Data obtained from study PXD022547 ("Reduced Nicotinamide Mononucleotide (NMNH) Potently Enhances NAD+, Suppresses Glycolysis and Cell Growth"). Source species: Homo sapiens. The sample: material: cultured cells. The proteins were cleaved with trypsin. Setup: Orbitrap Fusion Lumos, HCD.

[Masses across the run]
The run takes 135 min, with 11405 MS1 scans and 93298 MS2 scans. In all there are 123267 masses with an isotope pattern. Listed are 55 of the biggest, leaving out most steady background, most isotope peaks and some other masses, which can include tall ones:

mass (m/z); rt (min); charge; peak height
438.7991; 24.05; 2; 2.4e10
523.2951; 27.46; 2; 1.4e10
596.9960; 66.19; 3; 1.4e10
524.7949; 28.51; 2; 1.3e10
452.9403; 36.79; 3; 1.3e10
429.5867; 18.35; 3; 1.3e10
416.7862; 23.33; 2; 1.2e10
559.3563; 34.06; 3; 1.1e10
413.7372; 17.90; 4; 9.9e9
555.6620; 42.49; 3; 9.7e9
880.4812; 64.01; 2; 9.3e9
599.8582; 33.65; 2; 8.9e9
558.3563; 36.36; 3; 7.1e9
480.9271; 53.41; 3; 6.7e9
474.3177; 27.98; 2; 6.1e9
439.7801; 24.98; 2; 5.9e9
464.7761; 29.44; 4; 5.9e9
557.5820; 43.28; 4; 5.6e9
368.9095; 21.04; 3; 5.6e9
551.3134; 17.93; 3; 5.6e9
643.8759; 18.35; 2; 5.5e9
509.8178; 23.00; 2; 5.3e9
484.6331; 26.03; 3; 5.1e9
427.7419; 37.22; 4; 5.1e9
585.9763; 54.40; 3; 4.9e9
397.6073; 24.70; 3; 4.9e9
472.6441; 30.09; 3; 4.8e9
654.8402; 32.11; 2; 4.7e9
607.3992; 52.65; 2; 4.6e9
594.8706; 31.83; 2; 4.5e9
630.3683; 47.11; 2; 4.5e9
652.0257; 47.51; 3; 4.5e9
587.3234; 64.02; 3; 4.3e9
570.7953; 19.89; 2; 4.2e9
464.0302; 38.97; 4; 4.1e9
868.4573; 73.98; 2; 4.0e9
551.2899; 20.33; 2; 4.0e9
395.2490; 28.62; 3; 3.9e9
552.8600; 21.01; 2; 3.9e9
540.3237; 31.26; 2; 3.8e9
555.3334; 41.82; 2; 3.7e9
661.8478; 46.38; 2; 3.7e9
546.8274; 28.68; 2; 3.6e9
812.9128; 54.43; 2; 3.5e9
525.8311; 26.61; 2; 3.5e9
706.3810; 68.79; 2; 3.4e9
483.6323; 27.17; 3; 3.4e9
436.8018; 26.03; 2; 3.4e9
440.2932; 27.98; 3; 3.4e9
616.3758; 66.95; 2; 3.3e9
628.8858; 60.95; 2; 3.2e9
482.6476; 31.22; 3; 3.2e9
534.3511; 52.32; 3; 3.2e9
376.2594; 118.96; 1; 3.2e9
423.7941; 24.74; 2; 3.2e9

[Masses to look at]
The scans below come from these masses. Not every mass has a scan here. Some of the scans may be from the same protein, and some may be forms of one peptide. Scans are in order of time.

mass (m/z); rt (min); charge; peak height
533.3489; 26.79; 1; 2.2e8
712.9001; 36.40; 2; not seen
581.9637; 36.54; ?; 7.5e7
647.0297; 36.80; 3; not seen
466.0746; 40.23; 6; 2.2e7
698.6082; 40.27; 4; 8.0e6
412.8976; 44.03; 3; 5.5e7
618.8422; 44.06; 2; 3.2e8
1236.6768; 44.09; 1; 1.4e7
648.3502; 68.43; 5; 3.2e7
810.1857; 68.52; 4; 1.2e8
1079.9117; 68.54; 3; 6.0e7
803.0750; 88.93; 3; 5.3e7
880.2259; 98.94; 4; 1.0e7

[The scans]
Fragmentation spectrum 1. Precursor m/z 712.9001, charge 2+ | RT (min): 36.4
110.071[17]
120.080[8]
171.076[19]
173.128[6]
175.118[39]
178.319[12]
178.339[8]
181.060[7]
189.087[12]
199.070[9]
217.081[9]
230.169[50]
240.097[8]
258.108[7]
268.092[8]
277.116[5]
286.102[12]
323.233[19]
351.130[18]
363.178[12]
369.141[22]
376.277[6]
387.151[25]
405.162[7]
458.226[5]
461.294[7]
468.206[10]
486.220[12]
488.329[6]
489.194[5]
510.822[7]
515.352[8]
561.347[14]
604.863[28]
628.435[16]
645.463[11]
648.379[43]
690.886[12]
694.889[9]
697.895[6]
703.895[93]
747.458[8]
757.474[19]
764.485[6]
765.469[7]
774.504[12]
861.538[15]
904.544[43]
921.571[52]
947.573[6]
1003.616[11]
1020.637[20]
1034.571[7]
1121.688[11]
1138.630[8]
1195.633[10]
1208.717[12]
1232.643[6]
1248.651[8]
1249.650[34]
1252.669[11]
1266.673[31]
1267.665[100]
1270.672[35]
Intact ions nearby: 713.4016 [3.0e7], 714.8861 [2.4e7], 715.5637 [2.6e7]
Match: ESSTVFELK(+229.16)R
Posterior probability: 99%
Matched peaks: precursor-H2O++ at 703.90, y5 at 921.57, tag ion at 230.17, y5-NH3 at 904.54, y9++ at 648.38, y1 at 175.12, y8++ at 604.86, b4-H2O at 387.15, y6 at 1020.64, y4-NH3 at 757.47, y3-NH3 at 628.44, y7++ at 561.35, a2 at 189.09, y8 at 1208.72, b3-H2O at 286.10, y4 at 774.50, b5-H2O at 486.22, y7 at 1121.69, y3 at 645.46, y6-NH3 at 1003.62, b2-H2O at 199.07, b2 at 217.08, immonium F at 120.08, int(FELK(+229.16)) at 747.46, y2-NH3 at 515.35, b4 at 405.16, y5++ at 461.29, y6++ at 510.82, int(FE) at 277.12

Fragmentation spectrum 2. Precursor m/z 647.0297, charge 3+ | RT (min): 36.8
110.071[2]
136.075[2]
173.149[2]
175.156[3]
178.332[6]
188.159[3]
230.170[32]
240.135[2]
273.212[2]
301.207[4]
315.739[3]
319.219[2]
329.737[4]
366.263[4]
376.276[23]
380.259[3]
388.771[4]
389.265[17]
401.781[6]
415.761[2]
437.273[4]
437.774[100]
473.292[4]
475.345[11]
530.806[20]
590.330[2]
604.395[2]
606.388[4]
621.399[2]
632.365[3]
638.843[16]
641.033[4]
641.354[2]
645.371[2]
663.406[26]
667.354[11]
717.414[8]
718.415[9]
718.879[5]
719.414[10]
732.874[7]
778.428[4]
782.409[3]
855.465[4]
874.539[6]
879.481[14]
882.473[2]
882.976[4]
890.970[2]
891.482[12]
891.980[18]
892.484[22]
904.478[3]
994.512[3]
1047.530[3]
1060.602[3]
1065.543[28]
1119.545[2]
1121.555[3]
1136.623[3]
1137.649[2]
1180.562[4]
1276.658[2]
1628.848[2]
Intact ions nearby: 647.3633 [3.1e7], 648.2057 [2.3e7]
Match: (+229.16)-AK(+229.16)TN(+0.98)ADTDGMVK(+229.16)
Posterior probability: 99%
Matched peaks: b4++ at 437.77, tag ion at 230.17, y8 at 1065.54, y4 at 663.41, y1 at 376.28, b6++ at 530.81, b8++ at 638.84, y6 at 879.48, y2 at 475.35, b9++ at 667.35, b10++ at 732.87, b4 at 874.54, y5 at 778.43, b1 at 301.21, b5++ at 473.29, precursor-H2O+++ at 641.03, b2++ at 329.74, y3 at 606.39, y9 at 1180.56, y7 at 994.51, b3++ at 380.26, y8-H2O at 1047.53, b6 at 1060.60, b11++ at 782.41, a1 at 273.21, precursor-NH3+++ at 641.35

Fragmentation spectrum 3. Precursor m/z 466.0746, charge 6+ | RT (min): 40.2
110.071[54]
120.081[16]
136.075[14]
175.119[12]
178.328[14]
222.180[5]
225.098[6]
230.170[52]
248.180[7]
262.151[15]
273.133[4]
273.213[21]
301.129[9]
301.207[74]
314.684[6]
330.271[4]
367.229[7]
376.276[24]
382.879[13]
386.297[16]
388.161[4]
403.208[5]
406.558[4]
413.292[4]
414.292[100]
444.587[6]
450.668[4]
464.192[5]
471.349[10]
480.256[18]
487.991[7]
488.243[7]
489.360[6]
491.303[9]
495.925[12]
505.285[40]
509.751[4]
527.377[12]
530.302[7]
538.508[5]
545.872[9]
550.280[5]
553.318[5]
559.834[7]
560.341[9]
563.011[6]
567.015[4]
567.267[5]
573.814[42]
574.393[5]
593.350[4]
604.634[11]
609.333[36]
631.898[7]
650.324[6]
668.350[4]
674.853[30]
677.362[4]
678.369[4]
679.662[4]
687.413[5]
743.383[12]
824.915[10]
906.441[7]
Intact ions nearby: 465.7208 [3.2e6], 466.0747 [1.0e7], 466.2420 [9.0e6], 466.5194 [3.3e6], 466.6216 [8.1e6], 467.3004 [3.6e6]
Match: (+229.16)-ALLNN(+0.98)SHYYHMAHGK(+229.16)DFASR
Posterior probability: 60%
Close rivals: (+229.16)-ALLN(+0.98)NSHYYHMAHGK(+229.16)DFASR 25%
Matched peaks (best match): b2 at 414.29, b1 at 301.21, immonium H at 110.07, tag ion at 230.17, y8++ at 573.81, y7++ at 505.29, y9++ at 609.33, y10++ at 674.85, a1 at 273.21, y4 at 480.26, immonium F at 120.08, a2 at 386.30, y2 at 262.15, immonium Y at 136.08, y8+++ at 382.88, y11+++ at 495.93, y1 at 175.12, y11++ at 743.38, b3 at 527.38, y13+++ at 604.63, y12++ at 824.92, int(HY) at 301.13, y13++ at 906.44, int(SH) at 225.10, y14+++ at 650.32, int(HYY) at 464.19, y12+++ at 550.28, int(SHY) at 388.16, y9+++ at 406.56, int(HY-CO) at 273.13

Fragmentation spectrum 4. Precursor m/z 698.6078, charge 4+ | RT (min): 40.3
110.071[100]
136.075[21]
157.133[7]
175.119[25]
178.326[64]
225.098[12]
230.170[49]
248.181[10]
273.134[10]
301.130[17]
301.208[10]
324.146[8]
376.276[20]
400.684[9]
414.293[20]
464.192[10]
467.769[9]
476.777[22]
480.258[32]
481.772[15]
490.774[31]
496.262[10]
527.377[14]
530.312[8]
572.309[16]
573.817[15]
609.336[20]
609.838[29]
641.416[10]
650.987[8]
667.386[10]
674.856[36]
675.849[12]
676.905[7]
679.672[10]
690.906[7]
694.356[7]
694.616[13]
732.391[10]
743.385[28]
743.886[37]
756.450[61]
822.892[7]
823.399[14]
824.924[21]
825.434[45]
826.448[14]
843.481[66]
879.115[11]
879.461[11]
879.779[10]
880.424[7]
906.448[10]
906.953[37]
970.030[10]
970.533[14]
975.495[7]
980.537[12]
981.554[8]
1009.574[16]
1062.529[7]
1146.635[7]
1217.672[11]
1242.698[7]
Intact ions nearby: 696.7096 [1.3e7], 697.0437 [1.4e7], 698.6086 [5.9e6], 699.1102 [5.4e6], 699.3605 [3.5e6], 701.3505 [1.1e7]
Match: (+229.16)-ALLNN(+0.98)SHYYHMAHGK(+229.16)DFASR
Posterior probability: 90%
Close rivals: (+229.16)-ALLN(+0.98)NSHYYHMAHGK(+229.16)DFASR 10%
Matched peaks (best match): immonium H at 110.07, b6 at 843.48, b5 at 756.45, tag ion at 230.17, y11++ isotope at 743.89, y10++ at 674.86, y4 at 480.26, b7++ at 490.77, y9++ isotope at 609.84, y11++ at 743.39, y1 at 175.12, y6++ at 476.78, immonium Y at 136.08, y12++ at 824.92, b2 at 414.29, y9++ at 609.34, int(HY) at 301.13, b8++ at 572.31, y7 at 1009.57, y8++ at 573.82, b7-H2O++ at 481.77, b12++ at 823.40, b6-NH3 at 826.45, b3 at 527.38, int(SH) at 225.10, b7 at 980.54, y9 at 1217.67, b4 at 641.42, y13++ at 906.45, b1 at 301.21, int(HY-CO) at 273.13, int(HYY) at 464.19, y6-H2O++ at 467.77, int(GK(+229.16)D) at 530.31, y8 at 1146.64, precursor-NH3++++ at 694.36

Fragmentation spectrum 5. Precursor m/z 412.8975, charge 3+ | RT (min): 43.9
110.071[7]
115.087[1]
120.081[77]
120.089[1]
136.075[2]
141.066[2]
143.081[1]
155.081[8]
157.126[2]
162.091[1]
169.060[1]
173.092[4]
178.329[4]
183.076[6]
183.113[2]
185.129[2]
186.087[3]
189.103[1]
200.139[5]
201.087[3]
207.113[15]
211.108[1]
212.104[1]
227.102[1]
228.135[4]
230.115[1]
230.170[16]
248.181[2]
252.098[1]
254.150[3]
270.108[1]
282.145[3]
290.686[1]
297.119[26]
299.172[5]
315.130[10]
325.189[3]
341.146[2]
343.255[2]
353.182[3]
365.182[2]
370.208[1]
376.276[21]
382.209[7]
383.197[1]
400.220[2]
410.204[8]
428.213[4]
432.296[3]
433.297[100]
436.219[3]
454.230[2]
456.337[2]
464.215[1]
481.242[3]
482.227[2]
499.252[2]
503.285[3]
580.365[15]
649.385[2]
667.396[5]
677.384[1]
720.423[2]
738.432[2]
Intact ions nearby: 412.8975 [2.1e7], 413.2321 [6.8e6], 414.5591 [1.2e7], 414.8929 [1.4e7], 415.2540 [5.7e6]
Match: EANLAASFGK(+229.16)
Posterior probability: 99%
Matched peaks: y2 at 433.30, immonium F at 120.08, b3-H2O at 297.12, y1 at 376.28, tag ion at 230.17, y3 at 580.37, b3 at 315.13, b4-H2O at 410.20, b2-H2O at 183.08, int(NL-CO) at 200.14, y4 at 667.40, int(ANL) at 299.17, int(NL) at 228.14, b4 at 428.21, a2 at 173.09, b2 at 201.09, int(AN) at 186.09, b5-H2O at 481.24, a4 at 400.22, b5 at 499.25, y5-H2O at 720.42, y5 at 738.43, b5-NH3 at 482.23, int(LA) at 185.13, y4-H2O at 649.39, int(AA-CO) at 115.09, int(AAS) at 230.12, int(AAS-H2O) at 212.10, int(AA) at 143.08, y3++ at 290.69, int(ANLA) at 370.21

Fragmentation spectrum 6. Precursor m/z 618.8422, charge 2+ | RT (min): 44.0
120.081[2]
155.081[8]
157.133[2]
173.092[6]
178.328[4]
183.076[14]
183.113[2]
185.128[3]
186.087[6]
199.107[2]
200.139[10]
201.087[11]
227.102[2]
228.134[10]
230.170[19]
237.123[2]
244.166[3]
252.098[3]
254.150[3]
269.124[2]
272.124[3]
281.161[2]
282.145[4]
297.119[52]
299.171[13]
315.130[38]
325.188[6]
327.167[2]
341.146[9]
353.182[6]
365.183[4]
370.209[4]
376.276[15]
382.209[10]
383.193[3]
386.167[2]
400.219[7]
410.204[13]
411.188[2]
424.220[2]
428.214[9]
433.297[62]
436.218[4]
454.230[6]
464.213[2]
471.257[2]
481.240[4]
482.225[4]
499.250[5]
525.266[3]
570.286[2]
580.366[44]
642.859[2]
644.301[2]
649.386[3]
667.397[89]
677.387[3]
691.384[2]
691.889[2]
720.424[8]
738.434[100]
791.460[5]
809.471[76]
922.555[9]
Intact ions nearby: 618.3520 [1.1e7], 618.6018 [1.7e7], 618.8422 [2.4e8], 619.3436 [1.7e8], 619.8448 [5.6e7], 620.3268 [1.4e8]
Same neutral mass as scan 5, at another charge and at about the same time. Recurring here: that scan's b3, b4, b5, y1, y2, y3, y4 and y5.
Match: EANLAASFGK(+229.16)
Posterior probability: 99%
Matched peaks: y5 at 738.43, y4 at 667.40, y6 at 809.47, y2 at 433.30, b3-H2O at 297.12, y3 at 580.37, b3 at 315.13, tag ion at 230.17, y1 at 376.28, b2-H2O at 183.08, int(ANL) at 299.17, b4-H2O at 410.20, b2 at 201.09, int(NL-CO) at 200.14, int(NL) at 228.13, y7 at 922.56, b4 at 428.21, y5-H2O at 720.42, a4 at 400.22, int(AN) at 186.09, a2 at 173.09, b5 at 499.25, y6-H2O at 791.46, b5-H2O at 481.24, b5-NH3 at 482.23, int(ANLA) at 370.21, int(LA) at 185.13, y4-H2O at 649.39, b4-NH3 at 411.19, a5 at 471.26, b6 at 570.29, immonium F at 120.08, int(LA-CO) at 157.13

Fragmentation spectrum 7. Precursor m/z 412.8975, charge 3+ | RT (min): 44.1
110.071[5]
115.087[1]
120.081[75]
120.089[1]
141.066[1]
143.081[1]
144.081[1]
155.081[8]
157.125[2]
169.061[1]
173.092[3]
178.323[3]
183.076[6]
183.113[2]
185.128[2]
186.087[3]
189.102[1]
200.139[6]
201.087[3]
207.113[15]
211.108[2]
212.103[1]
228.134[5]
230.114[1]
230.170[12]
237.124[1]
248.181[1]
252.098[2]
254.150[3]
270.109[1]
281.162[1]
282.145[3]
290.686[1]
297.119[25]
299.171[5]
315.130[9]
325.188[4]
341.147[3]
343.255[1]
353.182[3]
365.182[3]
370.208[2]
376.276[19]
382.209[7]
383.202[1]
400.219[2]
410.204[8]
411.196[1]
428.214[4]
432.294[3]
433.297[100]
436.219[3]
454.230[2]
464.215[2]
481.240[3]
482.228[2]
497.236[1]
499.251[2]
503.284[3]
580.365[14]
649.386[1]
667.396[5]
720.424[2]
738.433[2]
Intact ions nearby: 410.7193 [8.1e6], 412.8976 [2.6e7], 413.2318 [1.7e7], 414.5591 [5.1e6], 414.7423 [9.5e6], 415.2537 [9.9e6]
Same precursor as scan 5 and at about the same time. Shared peaks include scan 5's b4, b5, y1, y2, y3, y3++, y4 and y5.
Match: EANLAASFGK(+229.16)
Posterior probability: 99%
Matched peaks: y2 at 433.30, immonium F at 120.08, b3-H2O at 297.12, y1 at 376.28, y3 at 580.37, tag ion at 230.17, b3 at 315.13, b4-H2O at 410.20, b2-H2O at 183.08, int(NL-CO) at 200.14, y4 at 667.40, int(ANL) at 299.17, int(NL) at 228.13, b4 at 428.21, int(AN) at 186.09, b5-H2O at 481.24, a2 at 173.09, b2 at 201.09, a4 at 400.22, b5 at 499.25, y5-H2O at 720.42, y5 at 738.43, int(LA) at 185.13, b5-NH3 at 482.23, int(ANLA) at 370.21, y3++ at 290.69, y4-H2O at 649.39, int(AAS) at 230.11, int(AA-CO) at 115.09, int(AAS-H2O) at 212.10, int(AA) at 143.08

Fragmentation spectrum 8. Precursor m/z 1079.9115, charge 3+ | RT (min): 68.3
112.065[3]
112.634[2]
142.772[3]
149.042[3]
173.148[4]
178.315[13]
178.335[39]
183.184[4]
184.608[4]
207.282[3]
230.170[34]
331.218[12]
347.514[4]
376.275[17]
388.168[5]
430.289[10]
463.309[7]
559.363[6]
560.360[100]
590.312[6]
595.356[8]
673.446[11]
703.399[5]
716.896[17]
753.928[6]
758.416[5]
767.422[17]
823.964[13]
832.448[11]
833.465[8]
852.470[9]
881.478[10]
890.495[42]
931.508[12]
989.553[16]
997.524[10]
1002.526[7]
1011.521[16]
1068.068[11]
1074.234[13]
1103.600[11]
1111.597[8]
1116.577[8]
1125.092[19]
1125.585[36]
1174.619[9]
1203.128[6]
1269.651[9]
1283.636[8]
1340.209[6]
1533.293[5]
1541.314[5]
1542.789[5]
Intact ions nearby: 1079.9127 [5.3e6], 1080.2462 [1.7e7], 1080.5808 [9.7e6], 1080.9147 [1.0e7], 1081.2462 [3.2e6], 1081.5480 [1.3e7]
Match: (+229.16)-TVC(+57.02)IEK(+229.16)NETLGGTC(+57.02)LNVGC(+57.02)IPSK(+229.16)
Posterior probability: 99%
Matched peaks: y3 at 560.36, y6 at 890.50, b16++ isotope at 1125.59, tag ion at 230.17, b16++ at 1125.09, b8++ at 716.90, y1 at 376.28, b9++ at 767.42, y7 at 989.55, b14++ at 1011.52, precursor-NH3+++ at 1074.23, b10++ at 823.96, b1 at 331.22, b13++ at 931.51, y4 at 673.45, b15++ at 1068.07, y8 at 1103.60, b5 at 832.45, b2 at 430.29, b11++ at 852.47, b17++ at 1174.62, b6++ at 595.36, y5 at 833.47, b16-NH3++ at 1116.58, y2 at 463.31, b14-H2O++ at 1002.53, b18++ at 1203.13, b3 at 590.31, b9-H2O++ at 758.42, int(C(+57.02)LN) at 388.17, b4 at 703.40

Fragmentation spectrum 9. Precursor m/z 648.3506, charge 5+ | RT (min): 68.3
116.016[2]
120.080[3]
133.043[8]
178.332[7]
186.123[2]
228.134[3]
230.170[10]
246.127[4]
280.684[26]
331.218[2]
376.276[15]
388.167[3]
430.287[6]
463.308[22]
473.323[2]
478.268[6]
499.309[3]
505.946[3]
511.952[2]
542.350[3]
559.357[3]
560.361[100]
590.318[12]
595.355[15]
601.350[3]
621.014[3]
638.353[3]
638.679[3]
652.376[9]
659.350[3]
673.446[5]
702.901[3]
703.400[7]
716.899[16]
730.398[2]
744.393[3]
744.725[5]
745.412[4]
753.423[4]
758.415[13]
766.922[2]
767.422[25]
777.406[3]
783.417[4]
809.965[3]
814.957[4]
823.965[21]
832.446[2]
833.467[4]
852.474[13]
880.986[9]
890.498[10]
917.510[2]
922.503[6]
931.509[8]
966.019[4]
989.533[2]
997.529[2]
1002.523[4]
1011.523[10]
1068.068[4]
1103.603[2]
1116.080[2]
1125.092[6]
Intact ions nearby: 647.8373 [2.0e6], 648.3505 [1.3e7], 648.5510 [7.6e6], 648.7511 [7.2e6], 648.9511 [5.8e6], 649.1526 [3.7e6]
Same neutral mass as scan 8, in a different charge state and at about the same time. Shared peaks include that scan's b15++, b16++, y1, y2, y3, y4, y6 and y8.
Match: (+229.16)-TVC(+57.02)IEK(+229.16)NETLGGTC(+57.02)LNVGC(+57.02)IPSK(+229.16)
Posterior probability: 99%
Matched peaks: y3 at 560.36, y3++ at 280.68, b9++ at 767.42, y2 at 463.31, b10++ at 823.97, b8++ at 716.90, b6++ at 595.36, y1 at 376.28, b11++ at 852.47, b9-H2O++ at 758.42, b3 at 590.32, tag ion at 230.17, b14++ at 1011.52, y6 at 890.50, b7++ at 652.38, b12++ at 880.99, b13++ at 931.51, immonium C(cam) at 133.04, b4 at 703.40, b16++ at 1125.09, b13-H2O++ at 922.50, b2 at 430.29, y4 at 673.45, b14-H2O++ at 1002.52, b10-H2O++ at 814.96, b15++ at 1068.07, y3-H2O at 542.35, int(C(+57.02)LN) at 388.17, int(LN) at 228.13, int(EK(+229.16)N) at 601.35, int(EK(+229.16)NE) at 730.40, y8 at 1103.60, b16-H2O++ at 1116.08, b5 at 832.45, b1 at 331.22

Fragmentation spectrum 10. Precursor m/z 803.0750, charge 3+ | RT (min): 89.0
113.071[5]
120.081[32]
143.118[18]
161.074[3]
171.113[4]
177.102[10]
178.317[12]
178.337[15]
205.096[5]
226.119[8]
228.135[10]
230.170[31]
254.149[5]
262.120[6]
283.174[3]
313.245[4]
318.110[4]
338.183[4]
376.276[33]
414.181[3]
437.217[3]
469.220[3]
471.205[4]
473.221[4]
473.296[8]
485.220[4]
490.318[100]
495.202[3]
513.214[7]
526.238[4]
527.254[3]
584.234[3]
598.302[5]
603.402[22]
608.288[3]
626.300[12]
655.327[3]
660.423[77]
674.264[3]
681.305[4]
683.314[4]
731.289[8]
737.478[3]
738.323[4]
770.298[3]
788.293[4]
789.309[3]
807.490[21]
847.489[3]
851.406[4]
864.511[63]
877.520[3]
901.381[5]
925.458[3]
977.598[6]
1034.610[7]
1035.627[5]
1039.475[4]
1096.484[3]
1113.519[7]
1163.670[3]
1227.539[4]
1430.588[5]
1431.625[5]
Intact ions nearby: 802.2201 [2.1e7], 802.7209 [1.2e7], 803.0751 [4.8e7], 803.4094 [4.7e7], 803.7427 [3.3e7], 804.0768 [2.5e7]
Match: none found

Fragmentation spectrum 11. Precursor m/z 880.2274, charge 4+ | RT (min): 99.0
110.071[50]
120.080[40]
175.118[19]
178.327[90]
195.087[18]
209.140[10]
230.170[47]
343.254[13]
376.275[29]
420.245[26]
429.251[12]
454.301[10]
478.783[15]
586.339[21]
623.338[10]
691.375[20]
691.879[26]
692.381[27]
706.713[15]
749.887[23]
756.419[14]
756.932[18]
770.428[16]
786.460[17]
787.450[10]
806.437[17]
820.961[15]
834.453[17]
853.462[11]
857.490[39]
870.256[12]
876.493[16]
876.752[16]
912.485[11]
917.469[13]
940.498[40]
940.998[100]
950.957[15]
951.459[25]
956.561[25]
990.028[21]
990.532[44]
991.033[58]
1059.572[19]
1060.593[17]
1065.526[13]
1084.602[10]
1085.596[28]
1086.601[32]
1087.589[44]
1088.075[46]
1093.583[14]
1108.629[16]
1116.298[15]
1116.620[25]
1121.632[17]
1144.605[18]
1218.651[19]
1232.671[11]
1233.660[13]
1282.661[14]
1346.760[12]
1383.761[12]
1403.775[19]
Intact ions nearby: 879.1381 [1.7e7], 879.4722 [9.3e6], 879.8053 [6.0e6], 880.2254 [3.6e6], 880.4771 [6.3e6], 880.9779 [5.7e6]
Match: (+229.16)-LGADVTAVEFLGHVGGVGIDMEISK(+229.16)NFQR
Posterior probability: 90%
Matched peaks: y16++ 2nd isotope at 991.03, immonium H at 110.07, tag ion at 230.17, y16++ isotope at 990.53, y15++ at 940.50, immonium F at 120.08, b7 at 857.49, b9 isotope at 1086.60, b9 at 1085.60, y9++ 2nd isotope at 692.38, y9++ isotope at 691.88, b8 at 956.56, b4 at 586.34, y16++ at 990.03, y9++ at 691.38, y1 at 175.12, b6 at 786.46, b13++ at 770.43, b1 at 343.25, b10 at 1232.67

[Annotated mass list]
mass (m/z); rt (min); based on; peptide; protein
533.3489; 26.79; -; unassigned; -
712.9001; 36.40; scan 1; ESSTVFELK(+229.16)R; ELOB
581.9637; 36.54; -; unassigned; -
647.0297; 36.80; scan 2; (+229.16)-AK(+229.16)TN(+0.98)ADTDGMVK(+229.16); DLD
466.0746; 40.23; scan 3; (+229.16)-ALLNN(+0.98)SHYYHMAHGK(+229.16)DFASR (uncertain); DLD
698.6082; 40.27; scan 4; (+229.16)-ALLNN(+0.98)SHYYHMAHGK(+229.16)DFASR (site uncertain); DLD
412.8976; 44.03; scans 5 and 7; EANLAASFGK(+229.16); DLD
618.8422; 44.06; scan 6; EANLAASFGK(+229.16); DLD
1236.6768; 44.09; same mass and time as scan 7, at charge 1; EANLAASFGK(+229.16); DLD
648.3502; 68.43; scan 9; (+229.16)-TVC(+57.02)IEK(+229.16)NETLGGTC(+57.02)LNVGC(+57.02)IPSK(+229.16); DLD
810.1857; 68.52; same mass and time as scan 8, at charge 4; (+229.16)-TVC(+57.02)IEK(+229.16)NETLGGTC(+57.02)LNVGC(+57.02)IPSK(+229.16); DLD
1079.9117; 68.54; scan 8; (+229.16)-TVC(+57.02)IEK(+229.16)NETLGGTC(+57.02)LNVGC(+57.02)IPSK(+229.16); DLD
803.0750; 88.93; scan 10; unassigned; -
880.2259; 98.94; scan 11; (+229.16)-LGADVTAVEFLGHVGGVGIDMEISK(+229.16)NFQR; DLD

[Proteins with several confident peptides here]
- Scans 2, 3, 4, 5, 6, 7, 8, 9 and 11: 5 peptides of Dihydrolipoyl dehydrogenase, mitochondrial (DLD, P09622). These scans cover residues 67-109, 235-263, 429-440 and 496-505 of its 509 residues.